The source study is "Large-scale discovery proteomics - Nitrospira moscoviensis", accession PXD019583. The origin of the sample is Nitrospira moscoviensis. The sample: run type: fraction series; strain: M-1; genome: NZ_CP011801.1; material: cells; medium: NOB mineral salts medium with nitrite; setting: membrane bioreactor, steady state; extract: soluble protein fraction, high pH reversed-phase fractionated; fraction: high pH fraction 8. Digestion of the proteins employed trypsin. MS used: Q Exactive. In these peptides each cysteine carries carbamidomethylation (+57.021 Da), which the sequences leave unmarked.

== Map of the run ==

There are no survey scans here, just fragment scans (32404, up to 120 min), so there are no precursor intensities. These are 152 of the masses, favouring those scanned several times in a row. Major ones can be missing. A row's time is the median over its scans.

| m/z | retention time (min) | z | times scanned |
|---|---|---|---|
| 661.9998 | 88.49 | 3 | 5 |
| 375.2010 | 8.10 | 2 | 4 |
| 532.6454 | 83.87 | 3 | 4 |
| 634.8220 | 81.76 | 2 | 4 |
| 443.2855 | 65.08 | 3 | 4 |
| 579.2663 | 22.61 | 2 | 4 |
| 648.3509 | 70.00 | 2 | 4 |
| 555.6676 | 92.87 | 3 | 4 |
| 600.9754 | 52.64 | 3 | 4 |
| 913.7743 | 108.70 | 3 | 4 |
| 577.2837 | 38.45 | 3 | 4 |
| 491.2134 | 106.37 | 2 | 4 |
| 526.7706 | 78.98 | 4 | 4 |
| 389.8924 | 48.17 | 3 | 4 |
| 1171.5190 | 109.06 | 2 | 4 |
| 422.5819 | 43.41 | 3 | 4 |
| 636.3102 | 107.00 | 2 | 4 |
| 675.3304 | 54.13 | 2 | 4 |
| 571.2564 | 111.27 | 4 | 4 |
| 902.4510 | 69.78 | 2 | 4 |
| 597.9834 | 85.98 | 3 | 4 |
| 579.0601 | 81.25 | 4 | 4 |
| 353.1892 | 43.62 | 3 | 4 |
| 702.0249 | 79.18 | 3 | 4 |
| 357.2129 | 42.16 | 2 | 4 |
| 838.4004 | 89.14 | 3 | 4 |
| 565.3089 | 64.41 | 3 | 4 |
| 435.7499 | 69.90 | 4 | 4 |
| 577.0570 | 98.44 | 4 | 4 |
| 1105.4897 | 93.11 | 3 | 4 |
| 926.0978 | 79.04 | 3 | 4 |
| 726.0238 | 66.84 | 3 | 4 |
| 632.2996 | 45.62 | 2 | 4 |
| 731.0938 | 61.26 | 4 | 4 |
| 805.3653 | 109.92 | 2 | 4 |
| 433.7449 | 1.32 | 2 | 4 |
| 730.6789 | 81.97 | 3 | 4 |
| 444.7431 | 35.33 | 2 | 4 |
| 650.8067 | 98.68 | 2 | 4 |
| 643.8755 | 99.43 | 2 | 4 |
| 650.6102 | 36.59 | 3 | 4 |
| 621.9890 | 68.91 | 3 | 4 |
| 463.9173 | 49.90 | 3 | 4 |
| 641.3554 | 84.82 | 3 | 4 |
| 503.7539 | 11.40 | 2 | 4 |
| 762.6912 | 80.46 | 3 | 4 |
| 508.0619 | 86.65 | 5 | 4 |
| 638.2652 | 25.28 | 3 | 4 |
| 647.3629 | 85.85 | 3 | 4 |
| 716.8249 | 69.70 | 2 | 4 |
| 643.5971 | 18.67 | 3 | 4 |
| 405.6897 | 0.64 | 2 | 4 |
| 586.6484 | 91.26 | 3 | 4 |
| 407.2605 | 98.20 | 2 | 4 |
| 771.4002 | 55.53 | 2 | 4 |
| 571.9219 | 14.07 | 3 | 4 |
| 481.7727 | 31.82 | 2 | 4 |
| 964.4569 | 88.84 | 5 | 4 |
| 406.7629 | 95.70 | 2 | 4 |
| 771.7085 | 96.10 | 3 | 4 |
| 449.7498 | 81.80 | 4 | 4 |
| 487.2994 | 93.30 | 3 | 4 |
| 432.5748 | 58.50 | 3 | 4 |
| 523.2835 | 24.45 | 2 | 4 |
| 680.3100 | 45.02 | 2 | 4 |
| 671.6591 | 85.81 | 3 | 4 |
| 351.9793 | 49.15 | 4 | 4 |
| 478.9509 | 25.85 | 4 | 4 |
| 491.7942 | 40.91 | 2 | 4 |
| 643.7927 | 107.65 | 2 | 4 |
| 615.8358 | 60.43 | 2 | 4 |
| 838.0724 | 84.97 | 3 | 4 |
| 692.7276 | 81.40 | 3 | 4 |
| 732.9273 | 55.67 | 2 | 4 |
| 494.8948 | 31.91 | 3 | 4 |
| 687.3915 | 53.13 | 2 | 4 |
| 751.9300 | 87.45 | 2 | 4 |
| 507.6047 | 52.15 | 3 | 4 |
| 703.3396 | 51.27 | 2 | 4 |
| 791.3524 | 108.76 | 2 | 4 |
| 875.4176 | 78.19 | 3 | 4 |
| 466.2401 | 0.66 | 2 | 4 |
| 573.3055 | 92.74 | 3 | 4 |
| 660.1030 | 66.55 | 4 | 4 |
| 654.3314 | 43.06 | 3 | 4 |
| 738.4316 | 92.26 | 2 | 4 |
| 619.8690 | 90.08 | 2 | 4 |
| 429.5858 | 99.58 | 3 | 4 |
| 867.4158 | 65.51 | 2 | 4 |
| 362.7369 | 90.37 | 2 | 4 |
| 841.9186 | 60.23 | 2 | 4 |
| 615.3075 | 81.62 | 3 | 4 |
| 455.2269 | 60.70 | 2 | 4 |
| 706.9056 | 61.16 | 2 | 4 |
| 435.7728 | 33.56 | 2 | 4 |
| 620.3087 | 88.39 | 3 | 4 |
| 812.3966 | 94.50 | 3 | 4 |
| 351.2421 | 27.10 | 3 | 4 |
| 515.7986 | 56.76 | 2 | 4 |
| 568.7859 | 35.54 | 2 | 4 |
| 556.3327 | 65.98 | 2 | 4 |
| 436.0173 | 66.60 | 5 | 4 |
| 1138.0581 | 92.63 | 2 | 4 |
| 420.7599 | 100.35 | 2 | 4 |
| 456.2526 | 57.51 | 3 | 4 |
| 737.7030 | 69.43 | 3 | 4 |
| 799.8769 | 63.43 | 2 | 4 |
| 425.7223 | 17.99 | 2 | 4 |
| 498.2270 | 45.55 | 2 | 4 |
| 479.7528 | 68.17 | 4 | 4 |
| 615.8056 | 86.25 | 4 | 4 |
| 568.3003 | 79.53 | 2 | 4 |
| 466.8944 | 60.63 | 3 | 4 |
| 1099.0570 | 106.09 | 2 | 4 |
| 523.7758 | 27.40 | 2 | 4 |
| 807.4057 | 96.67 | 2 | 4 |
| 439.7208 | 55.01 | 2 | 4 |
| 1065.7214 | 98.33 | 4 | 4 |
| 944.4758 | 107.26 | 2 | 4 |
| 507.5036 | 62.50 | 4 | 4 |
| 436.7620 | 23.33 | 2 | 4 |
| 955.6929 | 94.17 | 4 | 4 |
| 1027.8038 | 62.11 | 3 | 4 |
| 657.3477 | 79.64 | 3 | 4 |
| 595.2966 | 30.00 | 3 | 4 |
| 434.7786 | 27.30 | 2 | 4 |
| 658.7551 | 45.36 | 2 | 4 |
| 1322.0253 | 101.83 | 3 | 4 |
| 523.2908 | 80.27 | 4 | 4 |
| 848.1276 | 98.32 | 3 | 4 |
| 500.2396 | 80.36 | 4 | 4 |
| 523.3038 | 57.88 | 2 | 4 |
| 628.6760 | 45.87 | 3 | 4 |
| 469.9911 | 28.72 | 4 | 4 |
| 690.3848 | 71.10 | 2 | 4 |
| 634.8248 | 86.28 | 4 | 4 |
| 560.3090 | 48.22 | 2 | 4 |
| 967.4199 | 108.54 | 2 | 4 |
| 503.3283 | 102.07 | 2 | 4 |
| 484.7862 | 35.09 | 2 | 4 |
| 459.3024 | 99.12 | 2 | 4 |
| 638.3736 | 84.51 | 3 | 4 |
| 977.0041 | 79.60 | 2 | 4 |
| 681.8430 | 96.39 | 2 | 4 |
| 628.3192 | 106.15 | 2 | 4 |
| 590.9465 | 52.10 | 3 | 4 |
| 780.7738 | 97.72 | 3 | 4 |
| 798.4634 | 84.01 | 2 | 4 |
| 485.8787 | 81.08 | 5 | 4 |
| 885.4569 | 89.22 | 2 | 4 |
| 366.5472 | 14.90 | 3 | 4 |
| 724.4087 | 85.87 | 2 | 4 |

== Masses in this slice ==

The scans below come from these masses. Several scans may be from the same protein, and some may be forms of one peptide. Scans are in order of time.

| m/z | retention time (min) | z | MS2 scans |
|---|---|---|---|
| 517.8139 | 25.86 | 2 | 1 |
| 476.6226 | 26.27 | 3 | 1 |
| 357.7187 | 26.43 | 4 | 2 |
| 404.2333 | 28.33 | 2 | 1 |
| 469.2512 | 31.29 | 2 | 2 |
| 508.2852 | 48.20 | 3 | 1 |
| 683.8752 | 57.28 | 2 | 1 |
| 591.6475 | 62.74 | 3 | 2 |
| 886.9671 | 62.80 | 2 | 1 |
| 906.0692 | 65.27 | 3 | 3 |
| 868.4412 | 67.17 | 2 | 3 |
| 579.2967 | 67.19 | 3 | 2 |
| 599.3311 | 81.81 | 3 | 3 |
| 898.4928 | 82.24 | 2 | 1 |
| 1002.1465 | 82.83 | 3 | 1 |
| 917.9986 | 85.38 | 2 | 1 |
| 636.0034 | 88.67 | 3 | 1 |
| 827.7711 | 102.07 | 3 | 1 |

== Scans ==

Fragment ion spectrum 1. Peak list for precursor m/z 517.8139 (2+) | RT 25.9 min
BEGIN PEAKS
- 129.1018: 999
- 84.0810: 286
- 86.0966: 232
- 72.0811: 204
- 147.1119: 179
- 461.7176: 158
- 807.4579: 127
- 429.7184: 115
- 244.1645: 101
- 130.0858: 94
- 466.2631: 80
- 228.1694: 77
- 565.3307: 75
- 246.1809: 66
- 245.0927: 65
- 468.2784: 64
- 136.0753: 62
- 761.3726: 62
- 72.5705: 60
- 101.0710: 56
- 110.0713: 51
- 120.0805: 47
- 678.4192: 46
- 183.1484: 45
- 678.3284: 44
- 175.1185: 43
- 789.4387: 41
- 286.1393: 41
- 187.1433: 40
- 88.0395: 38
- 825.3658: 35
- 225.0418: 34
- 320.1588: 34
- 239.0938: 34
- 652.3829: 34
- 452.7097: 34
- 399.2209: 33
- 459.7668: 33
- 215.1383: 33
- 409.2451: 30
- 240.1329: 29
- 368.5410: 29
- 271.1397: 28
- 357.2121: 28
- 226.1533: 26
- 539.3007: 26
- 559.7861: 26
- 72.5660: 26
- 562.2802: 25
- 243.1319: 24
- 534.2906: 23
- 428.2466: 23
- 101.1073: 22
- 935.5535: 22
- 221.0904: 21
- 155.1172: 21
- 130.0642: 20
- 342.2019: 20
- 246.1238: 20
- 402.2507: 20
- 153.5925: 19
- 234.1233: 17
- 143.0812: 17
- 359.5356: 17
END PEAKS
Annotation: 147.1119 = y1, 246.1809 = y2, 409.2451 = y3, 466.2631 = y4, 565.3307 = y5, 678.4192 = y6, 807.4579 = y7, 935.5535 = y8, 468.2784 = y8^2+, 228.1694 = b2, 357.2121 = b3, 789.4387 = b7, 129.1018 = y1-18, 130.0858 = y1-17, 459.7668 = y8-17^2+, 320.1588 = int VGY, 342.2019 = int ELV, 399.2209 = int ELVG, 72.0811 = imm(V), 84.0810 = imm(K-17), 86.0966 = imm(L/I), 101.1073 = imm(K), 136.0753 = imm(Y)
Putative peptide: VKELVGYVK (prob. 99%)
From: ATP citrate lyase, alpha subunit (aclA, A0A0K2G940)

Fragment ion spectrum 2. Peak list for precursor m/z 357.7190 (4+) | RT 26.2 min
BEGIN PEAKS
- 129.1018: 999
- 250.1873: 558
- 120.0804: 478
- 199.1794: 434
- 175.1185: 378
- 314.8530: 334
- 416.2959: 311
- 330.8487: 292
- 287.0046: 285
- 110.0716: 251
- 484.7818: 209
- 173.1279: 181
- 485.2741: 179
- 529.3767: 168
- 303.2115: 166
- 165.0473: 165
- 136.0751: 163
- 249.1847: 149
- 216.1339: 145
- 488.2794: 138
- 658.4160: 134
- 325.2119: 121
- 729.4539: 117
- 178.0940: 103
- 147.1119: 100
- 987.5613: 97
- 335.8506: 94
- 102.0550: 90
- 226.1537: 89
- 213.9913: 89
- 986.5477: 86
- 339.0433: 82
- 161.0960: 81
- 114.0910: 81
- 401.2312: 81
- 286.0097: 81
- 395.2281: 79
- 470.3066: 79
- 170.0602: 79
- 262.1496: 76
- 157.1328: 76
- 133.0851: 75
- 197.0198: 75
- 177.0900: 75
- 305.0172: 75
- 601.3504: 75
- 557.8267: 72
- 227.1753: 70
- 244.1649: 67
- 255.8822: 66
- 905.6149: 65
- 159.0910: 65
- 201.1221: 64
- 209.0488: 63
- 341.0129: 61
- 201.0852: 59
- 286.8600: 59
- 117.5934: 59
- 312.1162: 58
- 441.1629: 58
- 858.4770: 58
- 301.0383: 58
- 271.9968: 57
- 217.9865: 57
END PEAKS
Annotation: 175.1185 = y1, 303.2115 = y2, 416.2959 = y3, 529.3767 = y4, 658.4160 = y5, 729.4539 = y6, 986.5477 = y8, 557.8267 = y9^2+, 601.3504 = y10^2+, 401.2312 = y10^3+, 227.1753 = b2, 484.7818 = y8-18^2+, 485.2741 = y8-17^2+, 199.1794 = a2, 102.0550 = imm(E)
Putative peptide: LISKQEAEIIKR (prob. 99%)
From: ATP citrate lyase, alpha subunit (aclA, A0A0K2G940)

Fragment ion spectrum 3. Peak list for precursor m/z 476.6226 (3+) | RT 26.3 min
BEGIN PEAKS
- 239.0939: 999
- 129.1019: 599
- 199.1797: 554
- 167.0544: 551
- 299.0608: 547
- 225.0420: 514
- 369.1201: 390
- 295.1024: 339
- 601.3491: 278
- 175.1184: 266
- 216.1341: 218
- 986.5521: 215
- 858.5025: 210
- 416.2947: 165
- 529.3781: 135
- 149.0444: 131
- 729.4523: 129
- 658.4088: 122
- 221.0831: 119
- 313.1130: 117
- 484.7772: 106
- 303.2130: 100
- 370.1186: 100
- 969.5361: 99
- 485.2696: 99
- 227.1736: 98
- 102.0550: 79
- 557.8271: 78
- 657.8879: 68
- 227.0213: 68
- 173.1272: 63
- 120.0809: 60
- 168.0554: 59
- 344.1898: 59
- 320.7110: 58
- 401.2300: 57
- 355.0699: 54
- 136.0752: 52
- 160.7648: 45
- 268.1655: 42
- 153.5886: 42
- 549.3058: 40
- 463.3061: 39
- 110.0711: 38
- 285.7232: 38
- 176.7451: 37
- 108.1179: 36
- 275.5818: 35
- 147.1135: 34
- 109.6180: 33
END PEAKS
Same neutral mass as scan 2, at another charge and at about the same time. The peaks in common include scan 2's y3, y4, y5, y6, y8, y9^2+, y10^2+ and y10^3+.
Annotation: 175.1184 = y1, 303.2130 = y2, 416.2947 = y3, 529.3781 = y4, 658.4088 = y5, 729.4523 = y6, 858.5025 = y7, 986.5521 = y8, 557.8271 = y9^2+, 601.3491 = y10^2+, 401.2300 = y10^3+, 657.8879 = y11^2+, 227.1736 = b2, 320.7110 = y5-18^2+, 969.5361 = y8-17, 484.7772 = y8-18^2+, 485.2696 = y8-17^2+, 549.3058 = y9-17^2+, 199.1797 = a2, 344.1898 = int SKQ, 102.0550 = imm(E)
Putative peptide: LISKQEAEIIKR (prob. 99%)
From: ATP citrate lyase, alpha subunit (aclA, A0A0K2G940)

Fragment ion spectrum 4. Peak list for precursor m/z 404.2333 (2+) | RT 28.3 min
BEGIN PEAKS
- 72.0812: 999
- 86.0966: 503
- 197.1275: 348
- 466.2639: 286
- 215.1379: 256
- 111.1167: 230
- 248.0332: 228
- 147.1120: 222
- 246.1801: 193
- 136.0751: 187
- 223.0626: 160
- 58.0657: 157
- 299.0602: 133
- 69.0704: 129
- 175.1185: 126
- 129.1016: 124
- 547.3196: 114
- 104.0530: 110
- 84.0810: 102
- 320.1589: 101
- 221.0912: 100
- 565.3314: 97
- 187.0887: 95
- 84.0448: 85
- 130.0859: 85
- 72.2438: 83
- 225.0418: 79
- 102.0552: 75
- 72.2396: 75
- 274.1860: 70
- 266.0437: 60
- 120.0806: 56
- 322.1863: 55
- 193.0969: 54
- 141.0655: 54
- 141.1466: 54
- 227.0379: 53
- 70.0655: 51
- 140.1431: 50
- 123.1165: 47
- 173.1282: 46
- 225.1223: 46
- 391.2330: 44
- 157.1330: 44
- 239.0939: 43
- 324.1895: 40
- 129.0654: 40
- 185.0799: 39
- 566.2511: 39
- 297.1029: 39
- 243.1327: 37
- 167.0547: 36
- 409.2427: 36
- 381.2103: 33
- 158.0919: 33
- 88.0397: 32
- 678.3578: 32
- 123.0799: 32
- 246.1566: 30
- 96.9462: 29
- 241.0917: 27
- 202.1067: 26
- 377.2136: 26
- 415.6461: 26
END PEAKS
Against scan 1, the neutral mass is about 227.16 Da lighter. The peaks in common include that scan's y1, y2, y3, y4 and y5.
Annotation: 147.1120 = y1, 246.1801 = y2, 409.2427 = y3, 466.2639 = y4, 565.3314 = y5, 243.1327 = b2, 129.1016 = y1-18, 130.0859 = y1-17, 391.2330 = y3-18, 225.1223 = b2-18, 324.1895 = b3-18, 381.2103 = b4-18, 102.0552 = a1, 215.1379 = a2, 193.0969 = int GY-28, 221.0912 = int GY, 320.1589 = int VGY, 72.0812 = imm(V), 84.0448 = imm(E-18), 84.0810 = imm(K-17), 86.0966 = imm(L/I), 136.0751 = imm(Y)
Putative peptide: ELVGYVK (prob. 99%)
From: ATP citrate lyase, alpha subunit (aclA, A0A0K2G940)

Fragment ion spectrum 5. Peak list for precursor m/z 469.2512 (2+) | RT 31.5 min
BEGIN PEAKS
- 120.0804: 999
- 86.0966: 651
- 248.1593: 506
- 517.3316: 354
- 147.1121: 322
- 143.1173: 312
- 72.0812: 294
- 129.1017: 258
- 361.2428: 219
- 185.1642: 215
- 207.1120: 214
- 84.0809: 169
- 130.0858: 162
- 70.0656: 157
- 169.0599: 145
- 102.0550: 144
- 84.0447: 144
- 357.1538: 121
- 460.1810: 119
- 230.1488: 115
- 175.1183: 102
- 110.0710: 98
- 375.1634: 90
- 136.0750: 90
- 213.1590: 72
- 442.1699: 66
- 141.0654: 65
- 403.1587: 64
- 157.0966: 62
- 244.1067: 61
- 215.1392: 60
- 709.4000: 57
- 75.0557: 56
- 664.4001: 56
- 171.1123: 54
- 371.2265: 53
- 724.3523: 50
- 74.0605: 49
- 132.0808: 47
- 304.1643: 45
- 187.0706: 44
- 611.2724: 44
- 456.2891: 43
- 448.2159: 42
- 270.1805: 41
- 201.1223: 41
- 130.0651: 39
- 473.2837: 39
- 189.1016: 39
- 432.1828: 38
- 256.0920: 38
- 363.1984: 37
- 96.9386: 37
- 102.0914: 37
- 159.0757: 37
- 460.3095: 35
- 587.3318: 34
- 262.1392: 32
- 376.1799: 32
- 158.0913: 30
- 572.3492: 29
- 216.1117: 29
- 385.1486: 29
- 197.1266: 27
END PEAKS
Annotation: 147.1121 = y1, 248.1593 = y2, 361.2428 = y3, 460.3095 = y4, 517.3316 = y5, 664.4001 = y6, 187.0706 = b2, 129.1017 = y1-18, 130.0858 = y1-17, 230.1488 = y2-18, 169.0599 = b2-18, 256.0920 = b3-18, 403.1587 = b4-18, 460.1810 = b5-18, 102.0550 = a1, 159.0757 = a2, 157.0966 = int GV, 185.1642 = int VI-28, 197.1266 = int IT-18, 213.1590 = int VI, 215.1392 = int IT, 270.1805 = int GVI, 304.1643 = int FGV, 371.2265 = int GVIT, 72.0812 = imm(V), 74.0605 = imm(T), 84.0447 = imm(E-18), 84.0809 = imm(K-17), 86.0966 = imm(L/I), 120.0804 = imm(F)
Putative peptide: EGSFGVITK (prob. 99%)
From: ATP citrate lyase, alpha subunit (aclA, A0A0K2G940)

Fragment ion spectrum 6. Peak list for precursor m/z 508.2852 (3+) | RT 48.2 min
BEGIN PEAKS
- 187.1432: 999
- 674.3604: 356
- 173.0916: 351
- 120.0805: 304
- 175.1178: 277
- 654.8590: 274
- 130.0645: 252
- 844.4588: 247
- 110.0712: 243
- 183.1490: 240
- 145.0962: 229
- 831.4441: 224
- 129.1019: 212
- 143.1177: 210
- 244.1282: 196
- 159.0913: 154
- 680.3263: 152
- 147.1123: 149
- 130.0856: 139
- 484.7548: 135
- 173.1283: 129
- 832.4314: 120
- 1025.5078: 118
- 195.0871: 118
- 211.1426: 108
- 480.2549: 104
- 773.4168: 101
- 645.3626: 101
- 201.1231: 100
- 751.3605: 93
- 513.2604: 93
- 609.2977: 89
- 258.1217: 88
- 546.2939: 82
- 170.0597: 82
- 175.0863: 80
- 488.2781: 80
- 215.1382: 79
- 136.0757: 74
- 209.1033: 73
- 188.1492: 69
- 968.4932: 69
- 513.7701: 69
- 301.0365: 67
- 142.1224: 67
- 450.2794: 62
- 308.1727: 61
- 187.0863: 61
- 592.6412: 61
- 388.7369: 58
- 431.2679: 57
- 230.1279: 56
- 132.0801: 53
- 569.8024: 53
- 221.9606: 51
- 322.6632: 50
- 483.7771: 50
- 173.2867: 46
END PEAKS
Annotation: 175.1178 = y1, 431.2679 = y3, 546.2939 = y4, 645.3626 = y5, 831.4441 = y6, 968.4932 = y7, 484.7548 = y7^2+, 1025.5078 = y8, 513.2604 = y8^2+, 569.8024 = y9^2+, 654.8590 = y11^2+, 215.1382 = b2, 187.1432 = a2, 110.0712 = imm(H), 159.0913 = imm(W)
Putative peptide: TIGLIGHWVDQKR (prob. 99%)
From: ATP citrate lyase, alpha subunit (aclA, A0A0K2G940)
Apparently also in the isolation window: TAAVWALER (2+, m/z 508.78): 173.0916 = b2, 244.1282 = b3, 488.2781 = y4, 674.3604 = y5, 844.4588 = y7

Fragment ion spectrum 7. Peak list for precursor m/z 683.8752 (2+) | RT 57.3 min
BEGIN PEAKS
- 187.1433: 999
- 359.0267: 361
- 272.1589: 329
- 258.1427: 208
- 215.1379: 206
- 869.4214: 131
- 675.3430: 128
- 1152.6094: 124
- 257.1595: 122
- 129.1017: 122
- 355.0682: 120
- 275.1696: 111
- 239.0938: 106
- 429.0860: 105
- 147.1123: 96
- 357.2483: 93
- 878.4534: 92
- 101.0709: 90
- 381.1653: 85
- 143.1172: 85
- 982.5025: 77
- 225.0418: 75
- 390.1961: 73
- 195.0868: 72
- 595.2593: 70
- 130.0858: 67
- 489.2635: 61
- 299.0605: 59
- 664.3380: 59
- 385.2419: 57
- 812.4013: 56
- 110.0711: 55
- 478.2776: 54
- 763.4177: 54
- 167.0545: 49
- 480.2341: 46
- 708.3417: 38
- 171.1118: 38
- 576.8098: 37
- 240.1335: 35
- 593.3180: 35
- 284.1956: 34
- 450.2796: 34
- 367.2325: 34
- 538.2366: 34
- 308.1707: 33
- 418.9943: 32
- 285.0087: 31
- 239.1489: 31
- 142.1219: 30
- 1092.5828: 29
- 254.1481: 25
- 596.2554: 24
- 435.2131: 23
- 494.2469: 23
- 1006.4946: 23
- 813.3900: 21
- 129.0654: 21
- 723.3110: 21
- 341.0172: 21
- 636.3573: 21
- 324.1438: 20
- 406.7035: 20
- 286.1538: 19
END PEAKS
Compared with scan 6, the neutral mass is about 156.10 Da lighter. The peaks in common include that scan's b2. Moved by the same mass: that scan's y3 to 275.1696 (y2 here), y4 to 390.1961 (y3 here), y5 to 489.2635 (y4 here), y6 to 675.3430 (y5 here), y7 to 812.4013 (y6 here).
Annotation: 147.1123 = y1, 275.1696 = y2, 390.1961 = y3, 489.2635 = y4, 675.3430 = y5, 812.4013 = y6, 406.7035 = y6^2+, 869.4214 = y7, 435.2131 = y7^2+, 982.5025 = y8, 1152.6094 = y10, 576.8098 = y10^2+, 215.1379 = b2, 272.1589 = b3, 385.2419 = b4, 1092.5828 = b10, 129.1017 = y1-18, 130.0858 = y1-17, 257.1595 = y2-18, 258.1427 = y2-17, 254.1481 = b3-18, 367.2325 = b4-18, 187.1433 = a2, 357.2483 = a4, 143.1172 = int IG-28, 171.1118 = int IG, 195.0868 = int GH, 284.1956 = int IGL, 286.1538 = int WV, 308.1707 = int IGH, 324.1438 = int HW, 381.1653 = int GHW, 480.2341 = int GHWV, 494.2469 = int IGHW, 538.2366 = int HWVD, 101.0709 = imm(Q), 110.0711 = imm(H)
Putative peptide: TIGLIGHWVDQK (prob. 99%)
From: ATP citrate lyase, alpha subunit (aclA, A0A0K2G940)

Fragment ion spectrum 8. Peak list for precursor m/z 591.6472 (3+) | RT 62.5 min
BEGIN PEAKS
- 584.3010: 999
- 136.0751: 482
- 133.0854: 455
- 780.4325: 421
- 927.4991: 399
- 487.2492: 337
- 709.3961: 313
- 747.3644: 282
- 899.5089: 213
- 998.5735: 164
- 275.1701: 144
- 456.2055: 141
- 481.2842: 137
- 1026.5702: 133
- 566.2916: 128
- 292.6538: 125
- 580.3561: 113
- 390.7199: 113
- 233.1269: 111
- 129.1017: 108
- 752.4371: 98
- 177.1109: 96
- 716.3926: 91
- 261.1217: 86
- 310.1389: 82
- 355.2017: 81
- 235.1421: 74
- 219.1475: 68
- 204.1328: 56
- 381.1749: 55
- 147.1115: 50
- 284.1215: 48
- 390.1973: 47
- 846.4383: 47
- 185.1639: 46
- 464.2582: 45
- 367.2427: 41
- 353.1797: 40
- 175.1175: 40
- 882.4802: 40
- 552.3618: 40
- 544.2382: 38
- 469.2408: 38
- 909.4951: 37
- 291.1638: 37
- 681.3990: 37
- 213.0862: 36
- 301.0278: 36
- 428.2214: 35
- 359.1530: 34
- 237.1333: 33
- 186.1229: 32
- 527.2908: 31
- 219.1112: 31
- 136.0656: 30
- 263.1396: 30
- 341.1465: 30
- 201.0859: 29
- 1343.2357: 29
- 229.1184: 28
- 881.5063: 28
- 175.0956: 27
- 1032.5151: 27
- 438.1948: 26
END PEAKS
Annotation: 147.1115 = y1, 204.1328 = y2, 275.1701 = y3, 390.1973 = y4, 487.2492 = y5, 584.3010 = y6, 292.6538 = y6^2+, 747.3644 = y7, 846.4383 = y8, 367.2427 = b3, 481.2842 = b4, 580.3561 = b5, 709.3961 = b6, 355.2017 = b6^2+, 780.4325 = b7, 390.7199 = b7^2+, 927.4991 = b8, 464.2582 = b8^2+, 1026.5702 = b9, 129.1017 = y1-18, 186.1229 = y2-18, 469.2408 = y5-18, 566.2916 = y6-18, 237.1333 = b2-17, 175.1175 = b3-18^2+, 909.4951 = b8-18, 552.3618 = a5, 681.3990 = a6, 752.4371 = a7, 899.5089 = a8, 998.5735 = a9, 201.0859 = int EA, 213.0862 = int PD, 219.1112 = int AF, 229.1184 = int VE, 233.1269 = int YP-28, 235.1421 = int VY-28, 261.1217 = int YP, 263.1396 = int VY, 284.1215 = int PDA, 310.1389 = int PPD, 341.1465 = int PDAG, 381.1749 = int PPDA, 438.1948 = int PPDAG, 136.0751 = imm(Y)
Putative peptide: RPLNVEAFVYPPDAGK (prob. 99%)
From: ATP citrate lyase, alpha subunit (aclA, A0A0K2G940)

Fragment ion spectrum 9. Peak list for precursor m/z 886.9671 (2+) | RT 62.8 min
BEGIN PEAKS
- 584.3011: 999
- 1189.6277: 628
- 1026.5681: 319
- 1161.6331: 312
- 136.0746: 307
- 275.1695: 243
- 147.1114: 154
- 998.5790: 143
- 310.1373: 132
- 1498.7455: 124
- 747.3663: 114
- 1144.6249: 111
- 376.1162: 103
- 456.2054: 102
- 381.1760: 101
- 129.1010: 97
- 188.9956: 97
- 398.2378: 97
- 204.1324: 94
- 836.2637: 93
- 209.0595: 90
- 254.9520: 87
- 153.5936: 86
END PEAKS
Same neutral mass as scan 8, at another charge and at about the same time. Recurring here: that scan's b9, y1, y2, y3, y6 and y7.
Annotation: 147.1114 = y1, 204.1324 = y2, 275.1695 = y3, 584.3011 = y6, 747.3663 = y7, 1026.5681 = b9, 1189.6277 = b10, 1498.7455 = b13, 129.1010 = y1-18, 1161.6331 = a10, 310.1373 = int PPD, 381.1760 = int PPDA, 136.0746 = imm(Y)
Putative peptide: RPLNVEAFVYPPDAGK (prob. 90%)
From: ATP citrate lyase, alpha subunit (aclA, A0A0K2G940)

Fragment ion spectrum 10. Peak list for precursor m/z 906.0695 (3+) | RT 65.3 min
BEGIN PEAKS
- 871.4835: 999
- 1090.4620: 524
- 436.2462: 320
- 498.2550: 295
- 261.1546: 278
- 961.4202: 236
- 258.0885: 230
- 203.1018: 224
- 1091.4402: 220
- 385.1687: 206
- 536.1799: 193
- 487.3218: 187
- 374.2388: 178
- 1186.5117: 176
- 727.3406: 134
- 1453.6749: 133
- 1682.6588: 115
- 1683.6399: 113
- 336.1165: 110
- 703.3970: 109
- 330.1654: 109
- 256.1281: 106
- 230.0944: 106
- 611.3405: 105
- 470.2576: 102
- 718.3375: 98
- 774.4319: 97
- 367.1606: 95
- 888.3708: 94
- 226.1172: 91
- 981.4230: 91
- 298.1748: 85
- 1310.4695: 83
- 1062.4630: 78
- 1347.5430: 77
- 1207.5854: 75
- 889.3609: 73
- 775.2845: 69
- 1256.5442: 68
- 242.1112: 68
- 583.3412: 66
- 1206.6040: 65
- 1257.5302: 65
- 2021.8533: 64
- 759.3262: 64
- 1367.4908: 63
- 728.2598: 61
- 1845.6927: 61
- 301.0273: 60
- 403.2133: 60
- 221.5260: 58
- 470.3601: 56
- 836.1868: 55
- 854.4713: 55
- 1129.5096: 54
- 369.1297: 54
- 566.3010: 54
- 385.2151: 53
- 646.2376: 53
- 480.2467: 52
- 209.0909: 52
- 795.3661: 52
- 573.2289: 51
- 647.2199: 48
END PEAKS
Annotation: 261.1546 = y2, 374.2388 = y3, 487.3218 = y4, 703.3970 = y6, 774.4319 = y7, 871.4835 = y8, 436.2462 = y8^2+, 1206.6040 = y11, 203.1018 = b2, 403.2133 = b4, 961.4202 = b9, 1090.4620 = b10, 1347.5430 = b12, 1682.6588 = b15, 298.1748 = b3-18, 1062.4630 = a10, 230.0944 = int PC-28, 256.1281 = int PAS, 258.0885 = int PC, 330.1654 = int SEL, 336.1165 = int YDG, 385.1687 = int PASE, 470.2576 = int ELIN, 498.2550 = int PASEL, 536.1799 = int PCYD, 611.3405 = int PASELI
Putative peptide: TTISDDRGDEPCYDGYPASELINK (prob. 99%)
From: ATP citrate lyase, alpha subunit (aclA, A0A0K2G940)

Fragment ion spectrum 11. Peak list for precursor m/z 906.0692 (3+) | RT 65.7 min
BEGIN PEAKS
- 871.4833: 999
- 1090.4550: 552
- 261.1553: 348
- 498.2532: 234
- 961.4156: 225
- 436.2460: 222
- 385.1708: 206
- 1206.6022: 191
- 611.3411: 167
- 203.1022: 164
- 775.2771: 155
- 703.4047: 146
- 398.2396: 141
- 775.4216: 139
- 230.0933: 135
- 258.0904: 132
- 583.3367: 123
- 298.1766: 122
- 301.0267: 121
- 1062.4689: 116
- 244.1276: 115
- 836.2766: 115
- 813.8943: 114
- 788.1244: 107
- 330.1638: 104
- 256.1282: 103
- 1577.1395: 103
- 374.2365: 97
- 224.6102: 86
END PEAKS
Same precursor as scan 10 and at about the same time. The peaks in common include scan 10's b9, b10, y2, y3, y6, y8, y8^2+ and y11.
Annotation: 261.1553 = y2, 374.2365 = y3, 703.4047 = y6, 871.4833 = y8, 436.2460 = y8^2+, 1206.6022 = y11, 203.1022 = b2, 961.4156 = b9, 1090.4550 = b10, 244.1276 = y2-17, 298.1766 = b3-18, 1062.4689 = a10, 230.0933 = int PC-28, 256.1282 = int PAS, 258.0904 = int PC, 330.1638 = int SEL, 385.1708 = int PASE, 498.2532 = int PASEL, 611.3411 = int PASELI
Putative peptide: TTISDDRGDEPCYDGYPASELINK (prob. 90%)
From: ATP citrate lyase, alpha subunit (aclA, A0A0K2G940)

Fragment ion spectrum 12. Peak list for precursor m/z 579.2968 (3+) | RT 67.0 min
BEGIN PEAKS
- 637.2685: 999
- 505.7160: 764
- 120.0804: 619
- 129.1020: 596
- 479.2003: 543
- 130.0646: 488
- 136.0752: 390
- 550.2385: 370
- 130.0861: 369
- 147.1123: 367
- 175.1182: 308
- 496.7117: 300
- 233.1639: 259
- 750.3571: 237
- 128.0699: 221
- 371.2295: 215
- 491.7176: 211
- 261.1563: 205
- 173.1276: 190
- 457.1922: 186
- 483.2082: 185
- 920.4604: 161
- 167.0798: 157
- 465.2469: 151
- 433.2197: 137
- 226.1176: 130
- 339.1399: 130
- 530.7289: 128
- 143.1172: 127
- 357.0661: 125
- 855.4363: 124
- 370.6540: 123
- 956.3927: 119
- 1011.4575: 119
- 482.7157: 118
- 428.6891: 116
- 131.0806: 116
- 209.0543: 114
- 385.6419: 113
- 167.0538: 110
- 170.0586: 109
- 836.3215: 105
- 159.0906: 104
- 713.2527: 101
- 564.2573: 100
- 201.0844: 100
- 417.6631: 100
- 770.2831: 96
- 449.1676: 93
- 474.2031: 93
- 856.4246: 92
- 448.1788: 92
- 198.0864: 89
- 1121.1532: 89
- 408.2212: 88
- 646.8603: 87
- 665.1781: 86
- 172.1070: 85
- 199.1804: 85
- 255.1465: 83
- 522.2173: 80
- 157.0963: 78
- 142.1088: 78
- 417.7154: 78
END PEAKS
Annotation: 175.1182 = y1, 479.2003 = y4, 550.2385 = y5, 637.2685 = y6, 750.3571 = y7, 920.4604 = y9, 261.1563 = b2, 855.4363 = b9-18, 856.4246 = b9-17, 233.1639 = a2, 371.2295 = int SIGI, 120.0804 = imm(F)
Putative peptide: IFNGPSSIGIISAGSCR (prob. 90%)
From: ATP citrate lyase, alpha subunit (aclA, A0A0K2G940)
Apparently also in the isolation window: RFEMYNDTVLGFNK (3+, m/z 578.61): 147.1123 = y1, 408.2212 = y3, 433.2197 = b3, 465.2469 = y4, 564.2573 = b4, 956.3927 = b7

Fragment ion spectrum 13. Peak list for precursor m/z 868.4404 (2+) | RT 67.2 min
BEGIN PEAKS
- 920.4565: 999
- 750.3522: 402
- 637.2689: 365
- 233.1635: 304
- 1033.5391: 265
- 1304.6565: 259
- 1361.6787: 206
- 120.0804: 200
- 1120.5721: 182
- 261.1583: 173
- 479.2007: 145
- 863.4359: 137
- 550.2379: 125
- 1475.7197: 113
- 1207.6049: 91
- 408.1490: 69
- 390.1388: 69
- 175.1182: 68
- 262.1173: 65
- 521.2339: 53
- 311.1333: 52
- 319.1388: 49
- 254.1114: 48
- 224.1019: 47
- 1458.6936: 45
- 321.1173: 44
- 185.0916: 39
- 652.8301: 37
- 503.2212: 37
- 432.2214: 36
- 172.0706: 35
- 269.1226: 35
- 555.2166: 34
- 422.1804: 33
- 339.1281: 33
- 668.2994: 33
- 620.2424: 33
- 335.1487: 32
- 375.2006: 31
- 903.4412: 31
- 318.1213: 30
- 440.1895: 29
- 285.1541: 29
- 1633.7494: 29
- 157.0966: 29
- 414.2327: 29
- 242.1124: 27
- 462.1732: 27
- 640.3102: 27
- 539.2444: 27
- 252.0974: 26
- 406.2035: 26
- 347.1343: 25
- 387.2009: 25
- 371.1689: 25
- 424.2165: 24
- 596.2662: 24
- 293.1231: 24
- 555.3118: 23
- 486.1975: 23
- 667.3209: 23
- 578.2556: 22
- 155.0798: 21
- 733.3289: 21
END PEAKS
Same neutral mass as scan 12, at another charge and at about the same time. Shared peaks include scan 12's b2, y1, y4, y5, y6, y7 and y9.
Annotation: 175.1182 = y1, 335.1487 = y2, 422.1804 = y3, 479.2007 = y4, 550.2379 = y5, 637.2689 = y6, 750.3522 = y7, 863.4359 = y8, 920.4565 = y9, 1033.5391 = y10, 1120.5721 = y11, 1207.6049 = y12, 1304.6565 = y13, 652.8301 = y13^2+, 1361.6787 = y14, 1475.7197 = y15, 261.1583 = b2, 375.2006 = b3, 432.2214 = b4, 318.1213 = y2-17, 462.1732 = y4-17, 620.2424 = y6-17, 733.3289 = y7-17, 1458.6936 = y15-17, 233.1635 = a2, 155.0798 = int GP, 157.0966 = int PS-28, 172.0706 = int NG, 185.0916 = int PS, 224.1019 = int GPS-18, 242.1124 = int GPS, 262.1173 = int FN, 269.1226 = int NGP, 319.1388 = int FNG, 555.3118 = int PSSIGI, 120.0804 = imm(F)
Putative peptide: IFNGPSSIGIISAGSCR (prob. 99%)
From: ATP citrate lyase, alpha subunit (aclA, A0A0K2G940)

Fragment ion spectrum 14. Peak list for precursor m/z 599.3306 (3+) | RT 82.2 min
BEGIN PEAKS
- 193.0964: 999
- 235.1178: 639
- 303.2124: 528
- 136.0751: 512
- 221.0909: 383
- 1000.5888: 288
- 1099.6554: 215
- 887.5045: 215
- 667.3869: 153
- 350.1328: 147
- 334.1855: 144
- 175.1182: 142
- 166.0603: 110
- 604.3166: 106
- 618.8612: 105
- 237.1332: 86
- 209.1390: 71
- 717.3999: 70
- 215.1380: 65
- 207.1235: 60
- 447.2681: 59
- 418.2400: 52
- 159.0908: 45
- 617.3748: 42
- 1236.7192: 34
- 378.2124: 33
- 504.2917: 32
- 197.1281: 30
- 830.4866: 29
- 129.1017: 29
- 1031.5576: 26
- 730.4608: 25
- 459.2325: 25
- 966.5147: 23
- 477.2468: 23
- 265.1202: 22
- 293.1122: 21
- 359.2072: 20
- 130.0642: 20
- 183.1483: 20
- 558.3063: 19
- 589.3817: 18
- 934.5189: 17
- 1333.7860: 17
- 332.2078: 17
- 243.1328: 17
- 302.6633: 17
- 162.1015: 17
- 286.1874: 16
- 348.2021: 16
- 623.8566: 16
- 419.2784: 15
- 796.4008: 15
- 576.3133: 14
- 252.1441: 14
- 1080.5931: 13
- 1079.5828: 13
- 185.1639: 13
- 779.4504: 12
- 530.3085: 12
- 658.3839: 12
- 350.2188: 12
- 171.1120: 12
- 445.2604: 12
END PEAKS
Annotation: 175.1182 = y1, 303.2124 = y2, 418.2400 = y3, 604.3166 = y4, 302.6633 = y4^2+, 717.3999 = y5, 359.2072 = y5^2+, 830.4866 = y6, 887.5045 = y7, 1000.5888 = y8, 1099.6554 = y9, 1236.7192 = y10, 618.8612 = y10^2+, 667.3869 = y11^2+, 221.0909 = b2, 350.1328 = b3, 796.4008 = b7, 1079.5828 = b10, 286.1874 = y2-17, 658.3839 = y11-18^2+, 779.4504 = y13-18^2+, 193.0964 = a2, 171.1120 = int IG, 207.1235 = int PH-28, 209.1390 = int HV-28, 215.1380 = int EI-28, 235.1178 = int PH, 237.1332 = int HV, 243.1328 = int EI, 293.1122 = int YE, 334.1855 = int PHV, 348.2021 = int IPH, 350.2188 = int HVI, 447.2681 = int IPHV, 477.2468 = int EIPH, 504.2917 = int PHVIG, 617.3748 = int PHVIGL, 136.0751 = imm(Y), 159.0908 = imm(W), 1080.5931 = b10 isotope
Putative peptide: GYEIPHVIGLLWDKR (prob. 99%)
From: ATP citrate lyase, alpha subunit (aclA, A0A0K2G940)

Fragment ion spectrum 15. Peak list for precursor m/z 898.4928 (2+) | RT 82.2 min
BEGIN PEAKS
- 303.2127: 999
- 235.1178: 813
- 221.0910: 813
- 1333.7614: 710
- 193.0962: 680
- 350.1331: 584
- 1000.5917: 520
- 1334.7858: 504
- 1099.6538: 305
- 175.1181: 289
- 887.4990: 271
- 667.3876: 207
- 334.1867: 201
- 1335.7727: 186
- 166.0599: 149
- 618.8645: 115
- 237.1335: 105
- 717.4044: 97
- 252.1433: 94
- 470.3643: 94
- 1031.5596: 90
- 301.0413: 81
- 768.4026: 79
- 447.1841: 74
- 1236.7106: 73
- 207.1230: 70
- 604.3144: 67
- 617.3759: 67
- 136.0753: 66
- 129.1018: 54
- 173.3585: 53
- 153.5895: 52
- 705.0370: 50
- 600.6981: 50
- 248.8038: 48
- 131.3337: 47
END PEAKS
The same neutral mass as scan 14, in a different charge state and at about the same time. Recurring here: scan 14's y4, y5, y7, y8, y9, y10, y10^2+ and y11^2+.
Annotation: 175.1181 = y1, 303.2127 = y2, 604.3144 = y4, 717.4044 = y5, 887.4990 = y7, 1000.5917 = y8, 1099.6538 = y9, 1236.7106 = y10, 618.8645 = y10^2+, 1333.7614 = y11, 667.3876 = y11^2+, 221.0910 = b2, 350.1331 = b3, 193.0962 = a2, 207.1230 = int PH-28, 235.1178 = int PH, 237.1335 = int HV, 334.1867 = int PHV, 617.3759 = int PHVIGL, 136.0753 = imm(Y)
Putative peptide: GYEIPHVIGLLWDKR (prob. 99%)
From: ATP citrate lyase, alpha subunit (aclA, A0A0K2G940)

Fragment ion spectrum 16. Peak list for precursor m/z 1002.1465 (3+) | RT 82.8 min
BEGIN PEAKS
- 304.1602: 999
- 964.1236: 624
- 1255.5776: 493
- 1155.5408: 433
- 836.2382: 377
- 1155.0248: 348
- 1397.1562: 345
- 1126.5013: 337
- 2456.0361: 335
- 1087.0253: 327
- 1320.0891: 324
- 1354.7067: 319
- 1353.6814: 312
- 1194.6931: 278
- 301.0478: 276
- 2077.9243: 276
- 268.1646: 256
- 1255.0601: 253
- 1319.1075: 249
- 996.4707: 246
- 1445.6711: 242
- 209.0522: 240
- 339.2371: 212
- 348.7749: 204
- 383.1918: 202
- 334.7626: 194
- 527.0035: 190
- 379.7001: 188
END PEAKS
Annotation: none
Putative peptide: no confident match

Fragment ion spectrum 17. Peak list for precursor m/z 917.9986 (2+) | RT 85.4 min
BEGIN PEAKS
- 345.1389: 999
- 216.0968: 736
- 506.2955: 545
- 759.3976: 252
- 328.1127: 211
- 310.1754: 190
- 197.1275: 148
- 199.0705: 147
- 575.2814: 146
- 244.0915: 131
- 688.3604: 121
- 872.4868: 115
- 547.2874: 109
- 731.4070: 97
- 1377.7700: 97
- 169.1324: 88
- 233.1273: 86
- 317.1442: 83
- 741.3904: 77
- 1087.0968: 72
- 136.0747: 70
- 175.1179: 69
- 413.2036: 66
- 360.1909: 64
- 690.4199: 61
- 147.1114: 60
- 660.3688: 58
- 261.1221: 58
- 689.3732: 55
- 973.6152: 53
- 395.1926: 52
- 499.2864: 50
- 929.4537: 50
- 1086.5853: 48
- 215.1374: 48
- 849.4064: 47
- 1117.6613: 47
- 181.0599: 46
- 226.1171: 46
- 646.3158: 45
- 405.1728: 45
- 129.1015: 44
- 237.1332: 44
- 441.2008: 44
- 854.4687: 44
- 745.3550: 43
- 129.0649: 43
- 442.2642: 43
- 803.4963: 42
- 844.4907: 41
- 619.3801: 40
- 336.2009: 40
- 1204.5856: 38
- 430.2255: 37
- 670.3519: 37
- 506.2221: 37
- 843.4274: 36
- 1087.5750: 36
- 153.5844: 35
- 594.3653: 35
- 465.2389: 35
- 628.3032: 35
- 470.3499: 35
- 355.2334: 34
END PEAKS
Annotation: 147.1114 = y1, 310.1754 = y2, 506.2955 = y4, 619.3801 = y5, 690.4199 = y6, 803.4963 = y7, 973.6152 = y9, 1117.6613 = y11, 1377.7700 = y13, 216.0968 = b2, 345.1389 = b3, 129.1015 = y1-18, 199.0705 = b2-17, 328.1127 = b3-17, 441.2008 = b4-17, 317.1442 = a3, 169.1324 = int PV-28, 197.1275 = int PV, 233.1273 = int PY-28, 244.0915 = int NE, 261.1221 = int PY, 355.2334 = int GLIA, 360.1909 = int PVY, 405.1728 = int PYGS, 575.2814 = int PYGSGL, 136.0747 = imm(Y)
Putative peptide: TNEIPYGSGLIAIPVYK (prob. 99%)
From: ATP citrate lyase, alpha subunit (aclA, A0A0K2G940)

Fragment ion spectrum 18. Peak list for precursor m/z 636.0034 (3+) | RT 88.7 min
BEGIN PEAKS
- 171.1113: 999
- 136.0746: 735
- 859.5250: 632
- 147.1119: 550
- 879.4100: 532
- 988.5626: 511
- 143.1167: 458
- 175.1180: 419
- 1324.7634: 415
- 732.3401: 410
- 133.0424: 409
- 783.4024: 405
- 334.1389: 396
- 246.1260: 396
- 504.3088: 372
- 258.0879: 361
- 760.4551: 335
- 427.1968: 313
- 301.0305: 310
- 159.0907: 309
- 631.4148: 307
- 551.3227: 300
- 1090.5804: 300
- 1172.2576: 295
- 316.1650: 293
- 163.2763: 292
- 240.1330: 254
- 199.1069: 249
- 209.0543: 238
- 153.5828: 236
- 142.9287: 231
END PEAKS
Annotation: 147.1119 = y1, 631.4148 = y6, 760.4551 = y7, 859.5250 = y8, 988.5626 = y9, 551.3227 = y10^2+, 199.1069 = b2, 171.1113 = a2, 334.1389 = int DFA, 133.0424 = imm(C(cam))
Putative peptide: TPCLDFALEVEKITAAK (prob. 90%)
From: ATP citrate lyase, alpha subunit (aclA, A0A0K2G940)

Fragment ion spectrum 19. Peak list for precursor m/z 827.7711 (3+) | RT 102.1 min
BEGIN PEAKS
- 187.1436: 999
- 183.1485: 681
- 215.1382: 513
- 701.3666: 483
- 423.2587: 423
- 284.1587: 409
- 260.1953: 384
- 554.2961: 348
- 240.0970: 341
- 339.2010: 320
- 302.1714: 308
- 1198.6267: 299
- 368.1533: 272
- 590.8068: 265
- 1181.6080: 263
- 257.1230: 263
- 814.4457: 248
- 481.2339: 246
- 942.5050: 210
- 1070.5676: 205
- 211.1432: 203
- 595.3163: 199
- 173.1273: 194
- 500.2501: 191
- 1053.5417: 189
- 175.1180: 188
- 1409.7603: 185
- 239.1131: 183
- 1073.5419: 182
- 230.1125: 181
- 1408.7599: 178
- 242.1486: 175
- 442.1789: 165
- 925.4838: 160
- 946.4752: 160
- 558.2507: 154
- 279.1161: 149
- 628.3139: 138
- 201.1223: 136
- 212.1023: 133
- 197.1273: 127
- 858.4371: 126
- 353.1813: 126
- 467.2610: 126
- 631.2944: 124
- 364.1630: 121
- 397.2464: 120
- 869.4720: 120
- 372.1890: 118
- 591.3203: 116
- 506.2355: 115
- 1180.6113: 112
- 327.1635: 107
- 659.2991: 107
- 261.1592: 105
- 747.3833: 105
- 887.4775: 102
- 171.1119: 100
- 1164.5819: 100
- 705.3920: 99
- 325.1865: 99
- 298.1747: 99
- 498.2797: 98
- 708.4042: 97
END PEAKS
Annotation: 260.1953 = y2, 423.2587 = y3, 554.2961 = y4, 701.3666 = y5, 814.4457 = y6, 942.5050 = y7, 1070.5676 = y8, 1198.6267 = y9, 1408.7599 = y11, 215.1382 = b2, 302.1714 = b3, 887.4775 = b9, 1073.5419 = b11, 925.4838 = y7-17, 1053.5417 = y8-17, 1181.6080 = y9-17, 197.1273 = b2-18, 284.1587 = b3-18, 397.2464 = b4-18, 869.4720 = b9-18, 187.1436 = a2, 171.1119 = int VA, 173.1273 = int LS-28, 183.1485 = int PI-28, 201.1223 = int LS, 211.1432 = int PI, 212.1023 = int TQ-18, 230.1125 = int TQ, 242.1486 = int IQ, 257.1230 = int QQ, 261.1592 = int IF, 279.1161 = int FM, 339.2010 = int PIQ, 372.1890 = int QSGV, 442.1789 = int FMY, 467.2610 = int PIQQ, 595.3163 = int PIQQQ, 708.4042 = int PIQQQI, 1409.7603 = y11 isotope
Putative peptide: TLSLTQSGVADPIQQQIFMYLK (prob. 99%)
From: Uncharacterized protein (NITMOv2_1415, A0A0K2GB78)

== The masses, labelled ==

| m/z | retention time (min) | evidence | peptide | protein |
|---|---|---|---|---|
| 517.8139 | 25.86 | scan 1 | VKELVGYVK | aclA |
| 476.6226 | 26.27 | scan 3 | LISKQEAEIIKR | aclA |
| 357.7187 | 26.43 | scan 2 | LISKQEAEIIKR | aclA |
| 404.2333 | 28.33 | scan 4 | ELVGYVK | aclA |
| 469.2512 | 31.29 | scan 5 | EGSFGVITK | aclA |
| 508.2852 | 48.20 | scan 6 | TIGLIGHWVDQKR | aclA |
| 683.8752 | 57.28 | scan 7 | TIGLIGHWVDQK | aclA |
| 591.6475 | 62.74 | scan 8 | RPLNVEAFVYPPDAGK | aclA |
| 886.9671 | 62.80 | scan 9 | RPLNVEAFVYPPDAGK | aclA |
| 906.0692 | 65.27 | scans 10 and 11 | TTISDDRGDEPCYDGYPASELINK | aclA |
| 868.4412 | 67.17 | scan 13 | IFNGPSSIGIISAGSCR | aclA |
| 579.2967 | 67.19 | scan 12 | IFNGPSSIGIISAGSCR | aclA |
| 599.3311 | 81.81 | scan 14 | GYEIPHVIGLLWDKR | aclA |
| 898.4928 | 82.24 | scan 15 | GYEIPHVIGLLWDKR | aclA |
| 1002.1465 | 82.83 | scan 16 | not assigned | - |
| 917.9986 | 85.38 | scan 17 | TNEIPYGSGLIAIPVYK | aclA |
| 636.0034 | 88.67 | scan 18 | TPCLDFALEVEKITAAK | aclA |
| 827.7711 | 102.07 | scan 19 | TLSLTQSGVADPIQQQIFMYLK | Uncharacterized protein (A0A0K2GB78) |

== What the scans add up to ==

- Scans 1, 2, 3, 4, 5, 6, 7, 8, 9, 10, 11, 12, 13, 14, 15, 17 and 18: 12 peptides of ATP citrate lyase, alpha subunit (aclA, A0A0K2G940). These scans cover residues 35-67, 132-148, 167-175, 357-407, 502-510, 516-532 and 567-579 of its 606 residues.